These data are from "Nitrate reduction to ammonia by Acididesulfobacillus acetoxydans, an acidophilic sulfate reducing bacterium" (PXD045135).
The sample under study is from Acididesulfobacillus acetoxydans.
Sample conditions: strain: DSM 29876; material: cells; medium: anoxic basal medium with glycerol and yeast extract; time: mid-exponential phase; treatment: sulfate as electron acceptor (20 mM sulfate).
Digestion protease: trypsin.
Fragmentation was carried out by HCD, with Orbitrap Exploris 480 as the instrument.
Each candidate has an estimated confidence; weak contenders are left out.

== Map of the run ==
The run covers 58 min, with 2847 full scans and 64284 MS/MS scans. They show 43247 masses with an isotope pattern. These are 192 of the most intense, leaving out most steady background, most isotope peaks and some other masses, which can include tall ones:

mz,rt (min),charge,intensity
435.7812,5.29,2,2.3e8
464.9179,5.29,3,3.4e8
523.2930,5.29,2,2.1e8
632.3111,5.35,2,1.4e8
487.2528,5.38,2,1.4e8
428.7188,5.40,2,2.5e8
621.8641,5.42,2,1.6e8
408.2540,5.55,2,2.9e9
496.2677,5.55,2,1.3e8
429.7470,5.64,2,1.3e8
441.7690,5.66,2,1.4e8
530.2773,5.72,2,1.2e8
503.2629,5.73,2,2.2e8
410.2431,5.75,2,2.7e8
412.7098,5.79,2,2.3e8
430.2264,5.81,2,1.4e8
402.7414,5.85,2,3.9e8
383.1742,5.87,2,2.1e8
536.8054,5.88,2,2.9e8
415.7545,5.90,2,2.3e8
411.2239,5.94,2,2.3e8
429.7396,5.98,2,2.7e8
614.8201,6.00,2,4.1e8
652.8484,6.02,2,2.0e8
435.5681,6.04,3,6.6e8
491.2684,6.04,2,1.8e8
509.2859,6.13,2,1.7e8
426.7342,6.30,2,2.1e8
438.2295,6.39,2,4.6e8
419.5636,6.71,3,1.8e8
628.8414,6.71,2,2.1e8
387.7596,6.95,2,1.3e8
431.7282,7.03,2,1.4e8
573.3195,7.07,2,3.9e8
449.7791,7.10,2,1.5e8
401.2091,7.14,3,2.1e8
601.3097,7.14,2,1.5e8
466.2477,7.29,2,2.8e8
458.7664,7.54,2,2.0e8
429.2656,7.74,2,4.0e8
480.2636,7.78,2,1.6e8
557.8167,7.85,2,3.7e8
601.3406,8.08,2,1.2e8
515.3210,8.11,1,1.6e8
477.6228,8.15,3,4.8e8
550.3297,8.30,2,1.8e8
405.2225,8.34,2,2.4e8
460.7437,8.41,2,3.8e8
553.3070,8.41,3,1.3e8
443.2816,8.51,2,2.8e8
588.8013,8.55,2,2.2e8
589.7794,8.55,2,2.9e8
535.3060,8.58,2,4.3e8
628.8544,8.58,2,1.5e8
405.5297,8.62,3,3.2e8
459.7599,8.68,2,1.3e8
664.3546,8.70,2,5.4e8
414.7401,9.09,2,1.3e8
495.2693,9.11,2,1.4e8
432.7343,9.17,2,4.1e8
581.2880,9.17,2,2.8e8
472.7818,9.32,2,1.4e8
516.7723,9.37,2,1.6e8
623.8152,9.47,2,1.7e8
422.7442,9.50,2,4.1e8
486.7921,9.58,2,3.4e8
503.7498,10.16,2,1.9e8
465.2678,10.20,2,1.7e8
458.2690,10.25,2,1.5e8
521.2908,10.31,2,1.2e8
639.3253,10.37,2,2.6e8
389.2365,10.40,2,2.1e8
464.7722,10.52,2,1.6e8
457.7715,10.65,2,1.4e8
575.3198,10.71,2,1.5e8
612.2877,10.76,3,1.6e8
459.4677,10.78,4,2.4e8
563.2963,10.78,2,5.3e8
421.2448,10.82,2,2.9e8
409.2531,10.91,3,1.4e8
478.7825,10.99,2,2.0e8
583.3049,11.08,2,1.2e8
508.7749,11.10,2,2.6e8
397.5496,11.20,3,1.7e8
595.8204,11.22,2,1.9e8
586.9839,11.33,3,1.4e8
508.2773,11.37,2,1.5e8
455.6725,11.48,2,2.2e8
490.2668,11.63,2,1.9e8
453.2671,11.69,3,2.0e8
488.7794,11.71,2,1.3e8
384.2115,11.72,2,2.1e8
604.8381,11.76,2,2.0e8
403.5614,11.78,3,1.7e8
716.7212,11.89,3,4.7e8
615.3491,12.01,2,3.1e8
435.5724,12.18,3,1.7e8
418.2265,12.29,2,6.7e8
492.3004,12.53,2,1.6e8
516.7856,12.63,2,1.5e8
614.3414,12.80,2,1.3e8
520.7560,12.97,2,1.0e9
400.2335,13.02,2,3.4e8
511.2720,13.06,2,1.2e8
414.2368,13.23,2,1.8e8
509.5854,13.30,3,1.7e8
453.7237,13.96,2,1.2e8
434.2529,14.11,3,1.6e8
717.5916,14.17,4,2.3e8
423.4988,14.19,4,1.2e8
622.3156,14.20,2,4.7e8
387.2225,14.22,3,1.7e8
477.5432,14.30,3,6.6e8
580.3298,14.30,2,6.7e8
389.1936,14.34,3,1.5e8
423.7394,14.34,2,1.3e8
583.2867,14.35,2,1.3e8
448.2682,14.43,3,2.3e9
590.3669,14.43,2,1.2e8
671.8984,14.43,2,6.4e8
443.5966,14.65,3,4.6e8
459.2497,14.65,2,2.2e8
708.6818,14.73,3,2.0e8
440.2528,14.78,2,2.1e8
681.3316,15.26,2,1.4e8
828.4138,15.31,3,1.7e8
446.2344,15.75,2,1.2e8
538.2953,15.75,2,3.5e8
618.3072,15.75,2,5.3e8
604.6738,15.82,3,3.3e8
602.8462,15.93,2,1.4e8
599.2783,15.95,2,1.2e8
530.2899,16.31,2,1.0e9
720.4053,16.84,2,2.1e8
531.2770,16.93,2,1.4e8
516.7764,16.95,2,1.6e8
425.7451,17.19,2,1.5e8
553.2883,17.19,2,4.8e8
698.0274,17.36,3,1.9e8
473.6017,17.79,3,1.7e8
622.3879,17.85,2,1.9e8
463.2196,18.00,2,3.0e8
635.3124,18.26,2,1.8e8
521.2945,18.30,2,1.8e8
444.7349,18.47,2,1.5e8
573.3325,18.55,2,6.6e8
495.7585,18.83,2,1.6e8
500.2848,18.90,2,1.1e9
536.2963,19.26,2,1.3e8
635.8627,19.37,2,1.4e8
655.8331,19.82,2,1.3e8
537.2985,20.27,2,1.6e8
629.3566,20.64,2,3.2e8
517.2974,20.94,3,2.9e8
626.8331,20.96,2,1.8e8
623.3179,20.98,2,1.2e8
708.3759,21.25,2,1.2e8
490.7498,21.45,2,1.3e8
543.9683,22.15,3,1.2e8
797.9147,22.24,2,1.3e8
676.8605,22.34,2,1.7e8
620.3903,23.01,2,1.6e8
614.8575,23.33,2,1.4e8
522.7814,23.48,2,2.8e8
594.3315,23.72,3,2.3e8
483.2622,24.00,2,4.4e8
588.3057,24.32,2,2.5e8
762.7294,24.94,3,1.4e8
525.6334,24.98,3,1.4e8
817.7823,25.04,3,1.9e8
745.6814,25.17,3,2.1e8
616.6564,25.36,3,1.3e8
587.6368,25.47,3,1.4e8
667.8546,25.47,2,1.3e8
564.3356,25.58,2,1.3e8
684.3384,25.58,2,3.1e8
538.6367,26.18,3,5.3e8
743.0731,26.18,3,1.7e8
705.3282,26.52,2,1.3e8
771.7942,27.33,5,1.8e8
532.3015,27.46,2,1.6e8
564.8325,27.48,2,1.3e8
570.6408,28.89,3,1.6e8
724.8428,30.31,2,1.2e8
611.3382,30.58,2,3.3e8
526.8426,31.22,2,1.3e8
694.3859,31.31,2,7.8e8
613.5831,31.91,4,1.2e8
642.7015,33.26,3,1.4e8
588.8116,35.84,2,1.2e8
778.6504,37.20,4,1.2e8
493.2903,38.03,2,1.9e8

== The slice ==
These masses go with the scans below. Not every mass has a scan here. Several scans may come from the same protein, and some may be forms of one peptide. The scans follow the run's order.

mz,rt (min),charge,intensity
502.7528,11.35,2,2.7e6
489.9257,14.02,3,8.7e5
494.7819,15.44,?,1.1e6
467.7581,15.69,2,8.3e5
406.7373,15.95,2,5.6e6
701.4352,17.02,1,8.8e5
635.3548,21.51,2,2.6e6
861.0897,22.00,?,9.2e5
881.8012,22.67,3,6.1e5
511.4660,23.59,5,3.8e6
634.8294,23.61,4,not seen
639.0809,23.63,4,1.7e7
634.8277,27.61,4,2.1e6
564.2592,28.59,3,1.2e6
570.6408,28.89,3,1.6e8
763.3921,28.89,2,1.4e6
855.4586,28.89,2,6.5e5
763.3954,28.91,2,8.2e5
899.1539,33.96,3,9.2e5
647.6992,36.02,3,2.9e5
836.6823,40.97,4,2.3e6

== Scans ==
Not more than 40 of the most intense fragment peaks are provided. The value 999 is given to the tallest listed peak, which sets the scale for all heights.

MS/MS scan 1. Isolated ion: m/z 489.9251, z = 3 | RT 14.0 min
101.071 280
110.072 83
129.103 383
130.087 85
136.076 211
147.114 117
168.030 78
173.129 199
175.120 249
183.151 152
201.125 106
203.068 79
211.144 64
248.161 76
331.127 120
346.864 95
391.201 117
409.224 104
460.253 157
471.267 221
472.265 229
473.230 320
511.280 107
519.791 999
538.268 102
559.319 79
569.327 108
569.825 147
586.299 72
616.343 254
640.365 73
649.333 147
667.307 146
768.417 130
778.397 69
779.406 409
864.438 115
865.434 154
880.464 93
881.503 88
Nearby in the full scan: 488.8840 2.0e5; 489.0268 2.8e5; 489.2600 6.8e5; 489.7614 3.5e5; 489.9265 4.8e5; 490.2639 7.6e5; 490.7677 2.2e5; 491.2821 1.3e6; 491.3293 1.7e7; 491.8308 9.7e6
Annotation: y1 +R at 175.12, y8^2 at 471.27, y9^2 +P at 519.79, y10^2 +V at 569.33, b2 +SD at 203.07, b3 +Q at 331.13, y9-17^2 at 511.28, imm Q at 101.07, y10^2 iso1 at 569.83
Suggested sequence: SDQVPPEIAEARR
Posterior probability: 90%
From: Ribosomal protein uS12 methylthiotransferase RimO (rimO, A0A8S0X6G2)
Probably mixed in: VTYGVGVER (2+), giving b2 at 201.13, y4 at 460.25, y6 at 616.34, y7 at 779.41, y8 at 880.46

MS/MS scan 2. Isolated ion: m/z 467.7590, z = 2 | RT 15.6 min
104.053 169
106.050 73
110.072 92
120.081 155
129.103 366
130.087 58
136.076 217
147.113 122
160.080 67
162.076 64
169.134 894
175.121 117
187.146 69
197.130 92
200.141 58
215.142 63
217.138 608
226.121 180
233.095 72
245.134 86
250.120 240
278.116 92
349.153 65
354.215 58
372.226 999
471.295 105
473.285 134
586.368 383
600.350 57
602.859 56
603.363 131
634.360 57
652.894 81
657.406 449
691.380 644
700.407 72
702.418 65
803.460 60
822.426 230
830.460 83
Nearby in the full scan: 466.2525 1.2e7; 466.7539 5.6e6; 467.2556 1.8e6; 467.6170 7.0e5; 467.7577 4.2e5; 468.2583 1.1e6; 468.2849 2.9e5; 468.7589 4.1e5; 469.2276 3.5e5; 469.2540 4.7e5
Annotation: y1 +R at 175.12, y4 +AQV at 473.29, y5 +L at 586.37, y6 +A at 657.41, b2 +NY at 278.12, b3 +A at 349.15, a2 at 250.12, imm Y at 136.08
Suggested sequence: NYALAQVR
Posterior probability: 95%
From: Glycosyl transferase 2 (DEACI_0543, A0A8S0WWJ2)

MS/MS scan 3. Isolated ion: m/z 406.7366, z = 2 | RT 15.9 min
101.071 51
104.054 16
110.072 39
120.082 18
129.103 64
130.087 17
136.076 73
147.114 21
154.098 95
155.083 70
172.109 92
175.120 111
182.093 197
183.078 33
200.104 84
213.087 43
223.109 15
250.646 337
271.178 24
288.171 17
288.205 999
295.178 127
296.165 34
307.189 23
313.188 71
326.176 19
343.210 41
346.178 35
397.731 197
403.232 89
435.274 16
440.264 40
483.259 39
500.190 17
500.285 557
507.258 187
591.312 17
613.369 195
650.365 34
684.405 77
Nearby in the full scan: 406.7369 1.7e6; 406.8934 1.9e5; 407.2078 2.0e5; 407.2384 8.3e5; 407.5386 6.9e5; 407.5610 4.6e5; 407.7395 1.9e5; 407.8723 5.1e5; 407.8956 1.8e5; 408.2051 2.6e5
Annotation: y1 +R at 175.12, y2 +I at 288.21, y3 +D at 403.23, y4 +P at 500.29, y4^2 at 250.65, y5 +L at 613.37, y5^2 at 307.19, y6 +A at 684.41, b2 +QA at 200.10, b3 +L at 313.19, y2-17 at 271.18, y4-17 at 483.26, b2-18 at 182.09, b2-17 at 183.08, b3-18 at 295.18, b3-17 at 296.17, b5-18 at 507.26, a1 at 101.07, a2 at 172.11, parent-18^2 at 397.73, int(PD) at 213.09
Suggested sequence: QALPDIR
Posterior probability: 99%
From: Ribosomal protein uS12 methylthiotransferase RimO (rimO, A0A8S0X6G2)

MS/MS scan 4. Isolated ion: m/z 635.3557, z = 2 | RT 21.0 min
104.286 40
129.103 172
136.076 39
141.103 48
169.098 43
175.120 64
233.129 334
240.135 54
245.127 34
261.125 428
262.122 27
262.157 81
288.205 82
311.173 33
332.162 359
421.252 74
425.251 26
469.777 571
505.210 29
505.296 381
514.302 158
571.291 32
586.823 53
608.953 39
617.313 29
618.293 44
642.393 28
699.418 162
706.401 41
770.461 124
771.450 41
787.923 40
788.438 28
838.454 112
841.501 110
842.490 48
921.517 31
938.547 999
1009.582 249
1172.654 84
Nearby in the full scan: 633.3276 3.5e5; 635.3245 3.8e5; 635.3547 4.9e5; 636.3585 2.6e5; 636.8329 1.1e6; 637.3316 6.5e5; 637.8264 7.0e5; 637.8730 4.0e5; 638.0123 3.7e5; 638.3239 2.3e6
Annotation: y1 +R at 175.12, y2 +L at 288.21, y4 +PE at 514.30, y5 +K at 642.39, y6 +G at 699.42, y7 +A at 770.46, y8 +A at 841.50, y8^2 at 421.25, y9 +P at 938.55, y9^2 at 469.78, y10 +A at 1009.58, y10^2 at 505.30, y11 +Y at 1172.65, y11^2 at 586.82, b2 +PY at 261.13, b3 +A at 332.16, b6 +PAA at 571.29, y9-17 at 921.52, a2 at 233.13, int(AP-28) at 141.10, int(AP) at 169.10, int(APA) at 240.14, int(APAA) at 311.17, int(PAAGK) at 425.25, imm Y at 136.08
Suggested sequence: PYAPAAGKPELR
Posterior probability: 99%
From: Aminotransferase class I and II (DEACI_2848, A0A8S0Y3K8)

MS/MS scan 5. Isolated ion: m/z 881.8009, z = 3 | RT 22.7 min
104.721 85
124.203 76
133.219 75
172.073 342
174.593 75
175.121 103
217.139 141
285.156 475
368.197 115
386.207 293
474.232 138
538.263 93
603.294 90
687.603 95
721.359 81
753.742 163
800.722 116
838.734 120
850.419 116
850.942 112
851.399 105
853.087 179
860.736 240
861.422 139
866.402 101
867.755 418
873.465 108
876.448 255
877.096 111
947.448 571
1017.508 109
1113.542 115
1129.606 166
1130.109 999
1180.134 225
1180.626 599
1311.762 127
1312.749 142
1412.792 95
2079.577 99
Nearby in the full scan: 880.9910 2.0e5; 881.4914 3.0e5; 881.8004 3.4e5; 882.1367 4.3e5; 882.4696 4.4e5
Annotation: y7 at 721.36, y9 +PE at 947.45, y9^2 at 474.23, y20^2 at 1129.61, y21^2 +T at 1180.13, b2 +NG at 172.07, b3 +I at 285.16, b4 +T at 386.21, b4-18 at 368.20, y21^2 iso1 at 1180.63
Suggested sequence: NGITPQTIRKPVYEVPEATMAAEK
Posterior probability: 60%
From: UvrABC system protein B (uvrB, A0A8S0XAC8), if the peptide is right

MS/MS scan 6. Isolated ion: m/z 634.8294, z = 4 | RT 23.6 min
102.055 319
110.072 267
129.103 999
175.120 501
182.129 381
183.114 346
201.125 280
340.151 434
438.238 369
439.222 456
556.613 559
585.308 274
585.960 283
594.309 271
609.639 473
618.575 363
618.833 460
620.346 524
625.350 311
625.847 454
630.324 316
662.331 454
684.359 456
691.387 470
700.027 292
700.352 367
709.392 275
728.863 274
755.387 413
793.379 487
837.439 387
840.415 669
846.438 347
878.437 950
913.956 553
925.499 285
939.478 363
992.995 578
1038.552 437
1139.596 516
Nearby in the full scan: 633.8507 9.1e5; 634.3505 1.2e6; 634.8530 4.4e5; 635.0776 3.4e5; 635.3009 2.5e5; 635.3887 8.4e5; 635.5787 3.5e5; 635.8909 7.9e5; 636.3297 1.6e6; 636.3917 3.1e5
Annotation: y1 +R at 175.12, y5 at 684.36, y6 +A at 755.39, y8 +GL at 925.50, y12^2 at 728.86, y13^2 +E at 793.38, y15^2 +GL at 878.44, y15^3 at 585.96, y16^2 +A at 913.96, y16^3 at 609.64, y18^2 +SA at 993.00, y18^3 at 662.33, y19^3 +L at 700.03, b3 +(pyro)-QVE at 340.15, b4 +V at 439.22, y15-64^2 at 846.44, a2 at 183.11, parent-18^4 at 630.32, int(LS) at 201.13, imm E at 102.06, imm H at 110.07
Suggested sequence: (pyro)-QVEVLSAAGLEHQHEGLASM(ox)FKR
Posterior probability: 90%
From: Dinitrogenase iron-molybdenum cofactor (DEACI_1028, A0A8S0Y279)

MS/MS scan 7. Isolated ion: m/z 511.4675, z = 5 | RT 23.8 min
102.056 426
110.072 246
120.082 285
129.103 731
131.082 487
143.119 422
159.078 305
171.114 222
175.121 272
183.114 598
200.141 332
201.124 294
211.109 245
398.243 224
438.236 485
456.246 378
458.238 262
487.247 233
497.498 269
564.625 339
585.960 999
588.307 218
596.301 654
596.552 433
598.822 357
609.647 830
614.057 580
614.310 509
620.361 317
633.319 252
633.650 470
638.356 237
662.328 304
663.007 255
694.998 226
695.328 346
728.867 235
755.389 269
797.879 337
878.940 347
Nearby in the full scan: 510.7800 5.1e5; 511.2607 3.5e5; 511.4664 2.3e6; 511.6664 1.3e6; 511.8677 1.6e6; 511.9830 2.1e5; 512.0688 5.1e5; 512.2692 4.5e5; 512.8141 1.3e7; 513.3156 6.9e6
Against scan 6, this peptide measures about 17.01 Da heavier. Shared peaks include that scan's y1, y6, y12^2, y15^3 and y18^3. Shifted by that mass: scan 6's b4 to 456.25.
Annotation: y1 +R at 175.12, y6 at 755.39, y10^2 at 596.30, y12^2 +HQ at 728.87, y15^3 +GLE at 585.96, y17^3 +AA at 633.32, y18^3 +S at 662.33, b4 at 456.25, b2-17 at 211.11, b4-18 at 438.24, b6-18 at 638.36, a2 at 200.14, imm E at 102.06, imm H at 110.07, imm F at 120.08, y17^3 iso1 at 633.65
Suggested sequence: QVEVLSAAGLEHQHEGLASM(ox)FKR
Posterior probability: 90%
From: Dinitrogenase iron-molybdenum cofactor (DEACI_1028, A0A8S0Y279)

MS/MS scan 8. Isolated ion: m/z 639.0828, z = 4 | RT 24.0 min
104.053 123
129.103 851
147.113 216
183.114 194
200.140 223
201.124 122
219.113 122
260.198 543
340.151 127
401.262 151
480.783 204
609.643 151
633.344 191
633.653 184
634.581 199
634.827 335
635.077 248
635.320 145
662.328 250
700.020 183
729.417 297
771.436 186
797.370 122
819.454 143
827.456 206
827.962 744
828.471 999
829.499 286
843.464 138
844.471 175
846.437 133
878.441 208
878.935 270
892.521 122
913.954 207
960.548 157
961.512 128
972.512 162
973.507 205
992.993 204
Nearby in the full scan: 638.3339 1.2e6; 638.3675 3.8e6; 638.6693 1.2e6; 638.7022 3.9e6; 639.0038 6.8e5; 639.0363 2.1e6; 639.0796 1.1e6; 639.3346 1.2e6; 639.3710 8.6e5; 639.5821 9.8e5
Against scan 6, the neutral mass is about 17.01 Da heavier. The peaks in common include that scan's y15^2, y16^2, y16^3, y18^2, y18^3 and y19^3.
Annotation: y15^2 at 878.44, y16^2 +A at 913.95, y16^3 at 609.64, y18^2 +SA at 992.99, y18^3 at 662.33, y19^3 +L at 700.02, y15-64^2 at 846.44, b3-17 at 340.15, a2 at 200.14, parent-18^4 at 634.58, parent-17^4 at 634.83, imm M at 104.05, parent-17^4 iso1 at 635.08, y15^2 iso1 at 878.94
Suggested sequence: QVEVLSAAGLEHQHEGLASM(ox)FKR
Posterior probability: 60%
From: Dinitrogenase iron-molybdenum cofactor (DEACI_1028, A0A8S0Y279), if the peptide is right

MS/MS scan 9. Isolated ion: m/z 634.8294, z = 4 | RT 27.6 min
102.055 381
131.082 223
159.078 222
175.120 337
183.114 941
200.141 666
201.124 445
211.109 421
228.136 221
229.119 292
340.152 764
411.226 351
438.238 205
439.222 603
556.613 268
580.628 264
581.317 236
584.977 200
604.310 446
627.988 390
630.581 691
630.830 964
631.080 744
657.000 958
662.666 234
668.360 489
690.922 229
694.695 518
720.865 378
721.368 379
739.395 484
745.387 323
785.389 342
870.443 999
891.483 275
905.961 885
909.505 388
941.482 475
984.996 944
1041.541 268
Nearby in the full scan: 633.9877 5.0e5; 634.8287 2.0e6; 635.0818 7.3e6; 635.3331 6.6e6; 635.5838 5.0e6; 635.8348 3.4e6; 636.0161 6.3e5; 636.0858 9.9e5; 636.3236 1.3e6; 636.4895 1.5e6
Annotation: no assignments
Suggested sequence: no confident match

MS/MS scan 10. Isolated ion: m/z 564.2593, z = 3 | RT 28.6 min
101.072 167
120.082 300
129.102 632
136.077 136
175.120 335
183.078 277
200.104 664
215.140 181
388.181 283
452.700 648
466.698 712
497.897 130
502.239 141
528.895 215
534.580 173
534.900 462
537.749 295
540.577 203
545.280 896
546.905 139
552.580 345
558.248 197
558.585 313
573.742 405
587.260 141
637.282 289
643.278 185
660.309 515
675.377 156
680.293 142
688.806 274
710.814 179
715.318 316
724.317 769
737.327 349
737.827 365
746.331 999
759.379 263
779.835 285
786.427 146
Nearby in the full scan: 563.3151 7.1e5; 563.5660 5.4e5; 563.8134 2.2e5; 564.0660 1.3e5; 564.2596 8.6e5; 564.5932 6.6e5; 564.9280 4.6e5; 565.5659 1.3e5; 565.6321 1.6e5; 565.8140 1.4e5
Annotation: y1 +R at 175.12, y5 at 545.28, y6 +D at 660.31, y7 +V at 759.38, y11^2 at 637.28, y12^2 +F at 710.81, y13^2 +A at 746.33, y14^3 +Q at 540.58, b2 +AQ at 200.10, y6-17 at 643.28, y13-18^2 at 737.33, y13-17^2 at 737.83, b2-17 at 183.08, b5-17 at 502.24, parent-18^3 at 558.25, parent-17^3 at 558.59, imm Q at 101.07, imm F at 120.08
Suggested sequence: AQAFTVFEVDGNQAR and a calcium ion in place of two protons (+37.947 Da), position not fixed by the fragments
Posterior probability: 90%
From: Dinitrogenase iron-molybdenum cofactor (DEACI_1028, A0A8S0Y279)

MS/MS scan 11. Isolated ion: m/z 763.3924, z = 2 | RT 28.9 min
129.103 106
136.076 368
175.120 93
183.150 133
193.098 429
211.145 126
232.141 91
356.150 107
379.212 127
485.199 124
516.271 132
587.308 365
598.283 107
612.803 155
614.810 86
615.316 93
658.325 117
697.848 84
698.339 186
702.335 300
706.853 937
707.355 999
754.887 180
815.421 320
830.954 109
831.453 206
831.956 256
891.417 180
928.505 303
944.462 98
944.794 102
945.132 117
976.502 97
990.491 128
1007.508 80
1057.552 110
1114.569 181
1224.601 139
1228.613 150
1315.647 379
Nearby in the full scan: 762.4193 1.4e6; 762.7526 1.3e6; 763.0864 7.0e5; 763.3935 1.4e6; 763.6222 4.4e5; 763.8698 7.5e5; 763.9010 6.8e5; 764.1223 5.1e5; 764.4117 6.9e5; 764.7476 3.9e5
Annotation: y1 +R at 175.12, y2 +G at 232.14, y3 +F at 379.21, y4 +H at 516.27, y5 +A at 587.31, y6 +D at 702.34, y7 +L at 815.42, y8 +L at 928.51, y9 +E at 1057.55, y10 +G at 1114.57, y11 +N at 1228.61, y11^2 at 614.81, y12 +S at 1315.65, y12^2 at 658.33, y13^2 +P at 706.85, b2 +IP at 211.15, b6 at 598.28, y13-18^2 at 697.85, y13-17^2 at 698.34, a2 at 183.15, parent-17^2 at 754.89, int(PSNGE) at 485.20, y11^2 iso1 at 615.32, y13^2 iso1 at 707.36
Suggested sequence: IPSNGELLDAHFGR
Posterior probability: 99%
From: Dinitrogenase iron-molybdenum cofactor (DEACI_1028, A0A8S0Y279)

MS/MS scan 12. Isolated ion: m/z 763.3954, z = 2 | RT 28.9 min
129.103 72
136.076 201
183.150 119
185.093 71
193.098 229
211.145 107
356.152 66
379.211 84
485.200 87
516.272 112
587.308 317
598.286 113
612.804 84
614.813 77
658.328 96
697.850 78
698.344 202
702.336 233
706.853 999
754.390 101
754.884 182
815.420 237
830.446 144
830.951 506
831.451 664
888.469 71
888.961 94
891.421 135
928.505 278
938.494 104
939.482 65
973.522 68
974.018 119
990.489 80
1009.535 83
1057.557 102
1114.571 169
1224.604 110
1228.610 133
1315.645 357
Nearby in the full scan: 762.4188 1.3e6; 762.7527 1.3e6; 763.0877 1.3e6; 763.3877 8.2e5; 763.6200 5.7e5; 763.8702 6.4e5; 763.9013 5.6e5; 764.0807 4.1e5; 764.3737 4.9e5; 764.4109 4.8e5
The same precursor as scan 11 and at about the same time. The peaks in common include that scan's y8, y9, y10, y11, y11^2, y12, y12^2 and y13^2.
Annotation: y3 +FGR at 379.21, y4 +H at 516.27, y5 +A at 587.31, y6 +D at 702.34, y7 +L at 815.42, y8 +L at 928.51, y9 +E at 1057.56, y10 +G at 1114.57, y11 +N at 1228.61, y11^2 at 614.81, y12 +S at 1315.65, y12^2 at 658.33, y13^2 +P at 706.85, b2 +IP at 211.15, b6 at 598.29, b9 +LLD at 939.48, y13-18^2 at 697.85, y13-17^2 at 698.34, a2 at 183.15, parent-18^2 at 754.39, parent-17^2 at 754.88, int(PS) at 185.09, int(PSNGE) at 485.20
Suggested sequence: IPSNGELLDAHFGR
Posterior probability: 99%
From: Dinitrogenase iron-molybdenum cofactor (DEACI_1028, A0A8S0Y279)

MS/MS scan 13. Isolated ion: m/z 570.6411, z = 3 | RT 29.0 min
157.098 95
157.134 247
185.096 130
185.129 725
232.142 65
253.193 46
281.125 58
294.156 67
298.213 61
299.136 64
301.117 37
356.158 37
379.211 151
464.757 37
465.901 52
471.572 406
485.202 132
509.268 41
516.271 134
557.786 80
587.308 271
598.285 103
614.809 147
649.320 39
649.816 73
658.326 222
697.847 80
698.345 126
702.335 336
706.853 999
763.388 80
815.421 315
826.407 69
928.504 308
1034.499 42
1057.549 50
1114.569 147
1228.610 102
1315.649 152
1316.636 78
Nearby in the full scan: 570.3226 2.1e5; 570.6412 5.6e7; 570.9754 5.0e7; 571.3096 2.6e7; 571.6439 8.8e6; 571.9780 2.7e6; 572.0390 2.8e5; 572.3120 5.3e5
Relative to scan 12, the neutral mass is about 184.13 Da heavier. Recurring here: scan 12's y8, y9, y10, y11, y11^2, y12, y12^2 and y13^2.
Annotation: y2 +GR at 232.14, y3 +F at 379.21, y4 +H at 516.27, y5 +A at 587.31, y5^2 at 294.16, y6 +D at 702.34, y7 +L at 815.42, y8 +L at 928.50, y8^2 at 464.76, y9 +E at 1057.55, y10 +G at 1114.57, y10^2 at 557.79, y11 +N at 1228.61, y11^2 at 614.81, y12 +S at 1315.65, y12^2 at 658.33, y13^2 +P at 706.85, y13^3 at 471.57, y14^2 +I at 763.39, y14^3 at 509.27, b2 +IA at 185.13, b3 +I at 298.21, y12-18^2 at 649.32, y12-17^2 at 649.82, y13-18^2 at 697.85, y13-17^2 at 698.35, a2 at 157.13, int(PSN-18) at 281.13, int(PSN) at 299.14, int(NGE) at 301.12, int(PSNG) at 356.16, int(PSNGE) at 485.20, int(PSNGEL) at 598.29
Suggested sequence: IAIPSNGELLDAHFGR
Posterior probability: 99%
From: Dinitrogenase iron-molybdenum cofactor (DEACI_1028, A0A8S0Y279)

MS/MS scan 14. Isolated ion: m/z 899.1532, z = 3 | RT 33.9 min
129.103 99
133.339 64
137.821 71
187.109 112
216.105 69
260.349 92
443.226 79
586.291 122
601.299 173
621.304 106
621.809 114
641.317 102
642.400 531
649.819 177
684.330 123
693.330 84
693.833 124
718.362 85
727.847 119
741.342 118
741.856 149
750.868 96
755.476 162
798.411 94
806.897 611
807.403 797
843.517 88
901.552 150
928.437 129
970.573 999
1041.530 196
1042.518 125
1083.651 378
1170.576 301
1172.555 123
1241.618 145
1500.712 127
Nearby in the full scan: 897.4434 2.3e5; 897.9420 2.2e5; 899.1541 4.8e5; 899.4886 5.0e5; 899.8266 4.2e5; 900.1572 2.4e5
Annotation: y6 at 642.40, y7 +L at 755.48, y10 +AGS at 970.57, y11 +I at 1083.65, b5 at 601.30, b8 +PET at 928.44, b9 +I at 1041.53, b10 +E at 1170.58, b11 +A at 1241.62, b11^2 at 621.30, b12^2 +G at 649.82, b13^2 +S at 693.33, b15^2 +NL at 806.90, b13-18^2 at 684.33, b14-18^2 at 741.34, a2 at 187.11, int(PETIEA) at 641.32, b11^2 iso1 at 621.81, b13^2 iso1 at 693.83, b15^2 iso1 at 807.40
Suggested sequence: DVTERPETIEAGSNLIAGSLPASIVR
Posterior probability: 90%
From: UDP-N-acetylglucosamine 2-epimerase (DEACI_0992, A0A8S0W734)

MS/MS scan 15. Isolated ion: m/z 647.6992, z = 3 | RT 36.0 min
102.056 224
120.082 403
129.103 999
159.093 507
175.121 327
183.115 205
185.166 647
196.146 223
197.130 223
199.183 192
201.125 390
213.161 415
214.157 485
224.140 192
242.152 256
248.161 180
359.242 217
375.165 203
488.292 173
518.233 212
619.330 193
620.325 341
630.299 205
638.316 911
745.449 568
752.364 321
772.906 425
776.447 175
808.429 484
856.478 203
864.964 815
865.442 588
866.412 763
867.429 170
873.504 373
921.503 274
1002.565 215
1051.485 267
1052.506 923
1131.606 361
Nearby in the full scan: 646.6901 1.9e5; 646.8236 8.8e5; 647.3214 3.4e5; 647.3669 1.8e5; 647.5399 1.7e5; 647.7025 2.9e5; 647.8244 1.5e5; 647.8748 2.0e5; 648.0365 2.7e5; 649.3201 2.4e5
Annotation: y8 at 1002.57, y9 +E at 1131.61, y13^2 at 772.91, y14^2 +A at 808.43, y15^2 +L at 864.96, y16^2 +L at 921.50, b2 +VL at 213.16, y1-18 at 129.10, a2 at 185.17, imm E at 102.06
Suggested sequence: VLLAADNIEQELTDRLK
Posterior probability: 90%
From: UvrABC system protein B (uvrB, A0A8S0XAC8)

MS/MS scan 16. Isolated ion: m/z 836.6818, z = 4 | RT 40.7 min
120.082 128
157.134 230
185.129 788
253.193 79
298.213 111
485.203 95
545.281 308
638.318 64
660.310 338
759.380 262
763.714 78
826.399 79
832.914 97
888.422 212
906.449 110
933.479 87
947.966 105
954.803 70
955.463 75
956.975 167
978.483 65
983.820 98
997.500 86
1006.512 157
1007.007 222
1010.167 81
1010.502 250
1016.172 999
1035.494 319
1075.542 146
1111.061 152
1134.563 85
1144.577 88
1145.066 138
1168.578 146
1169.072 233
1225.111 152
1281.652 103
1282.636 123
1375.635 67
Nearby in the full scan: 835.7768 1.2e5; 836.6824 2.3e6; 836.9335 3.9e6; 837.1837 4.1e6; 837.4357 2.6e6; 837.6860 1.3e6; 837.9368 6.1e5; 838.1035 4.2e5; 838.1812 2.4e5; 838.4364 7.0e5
Against scan 13, the neutral mass is about 1633.80 Da heavier. The peaks in common include scan 13's b2 and b3. Shifted by that mass, divided by the ion's charge: that scan's y5^2 to 1111.06 (y20^2 here), y8^2 to 1281.65 (y23^2 here), y13^3 to 1016.17 (y28^3 here).
Annotation: y5 at 545.28, y6 +D at 660.31, y7 +V at 759.38, y8 +E at 888.42, y9 +F at 1035.49, y10 +V at 1134.56, y17^2 at 933.48, y18^2 +F at 1007.01, y19^2 +H at 1075.54, y20^2 +A at 1111.06, y21^2 +D at 1168.58, y22^2 +L at 1225.11, y23^2 +L at 1281.65, y26^3 +NGE at 954.80, y27^3 +S at 983.82, y28^3 +P at 1016.17, b2 +IA at 185.13, b3 +I at 298.21, a2 at 157.13, int(PSNGE) at 485.20, imm F at 120.08, y21^2 iso1 at 1169.07
Suggested sequence: IAIPSNGELLDAHFGRAQAFTVFEVDGNQAR
Posterior probability: 99%
From: Dinitrogenase iron-molybdenum cofactor (DEACI_1028, A0A8S0Y279)

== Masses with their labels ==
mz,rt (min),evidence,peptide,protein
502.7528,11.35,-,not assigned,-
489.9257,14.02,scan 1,SDQVPPEIAEARR,rimO
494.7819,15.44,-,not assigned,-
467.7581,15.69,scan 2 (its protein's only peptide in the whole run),NYALAQVR,Glycosyl transferase 2 (A0A8S0WWJ2) (rests on one peptide)
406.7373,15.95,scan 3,QALPDIR,rimO
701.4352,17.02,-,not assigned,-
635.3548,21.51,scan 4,PYAPAAGKPELR,Aminotransferase class I and II (A0A8S0Y3K8)
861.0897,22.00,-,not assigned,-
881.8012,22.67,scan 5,NGITPQTIRKPVYEVPEATMAAEK (uncertain),"uvrB, if the peptide is right"
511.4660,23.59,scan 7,QVEVLSAAGLEHQHEGLASM(ox)FKR,Dinitrogenase iron-molybdenum cofactor (A0A8S0Y279)
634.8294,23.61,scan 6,(pyro)-QVEVLSAAGLEHQHEGLASM(ox)FKR,Dinitrogenase iron-molybdenum cofactor (A0A8S0Y279)
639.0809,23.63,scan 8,QVEVLSAAGLEHQHEGLASM(ox)FKR (uncertain),"Dinitrogenase iron-molybdenum cofactor (A0A8S0Y279), if the peptide is right"
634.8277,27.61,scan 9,not assigned,-
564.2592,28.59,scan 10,AQAFTVFEVDGNQAR + a calcium ion in place of two protons (+37.947 Da) (site open),Dinitrogenase iron-molybdenum cofactor (A0A8S0Y279)
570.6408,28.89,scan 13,IAIPSNGELLDAHFGR,Dinitrogenase iron-molybdenum cofactor (A0A8S0Y279)
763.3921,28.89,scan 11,IPSNGELLDAHFGR,Dinitrogenase iron-molybdenum cofactor (A0A8S0Y279)
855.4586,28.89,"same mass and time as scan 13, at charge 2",IAIPSNGELLDAHFGR,Dinitrogenase iron-molybdenum cofactor (A0A8S0Y279)
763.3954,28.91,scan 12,IPSNGELLDAHFGR,Dinitrogenase iron-molybdenum cofactor (A0A8S0Y279)
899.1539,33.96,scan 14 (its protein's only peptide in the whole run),DVTERPETIEAGSNLIAGSLPASIVR,UDP-N-acetylglucosamine 2-epimerase (A0A8S0W734) (rests on one peptide)
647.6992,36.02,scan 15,VLLAADNIEQELTDRLK,uvrB
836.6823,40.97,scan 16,IAIPSNGELLDAHFGRAQAFTVFEVDGNQAR,Dinitrogenase iron-molybdenum cofactor (A0A8S0Y279)

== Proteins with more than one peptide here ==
- Scans 1 and 3: 2 peptides of Ribosomal protein uS12 methylthiotransferase RimO (rimO, A0A8S0X6G2). These scans cover residues 292-298 and 347-359 of its 444 residues.
- Scans 6, 7, 10, 11, 12, 13 and 16: 5 peptides of Dinitrogenase iron-molybdenum cofactor (DEACI_1028, A0A8S0Y279). These scans cover residues 6-59 of its 118 residues. Scan 8 may belong here too.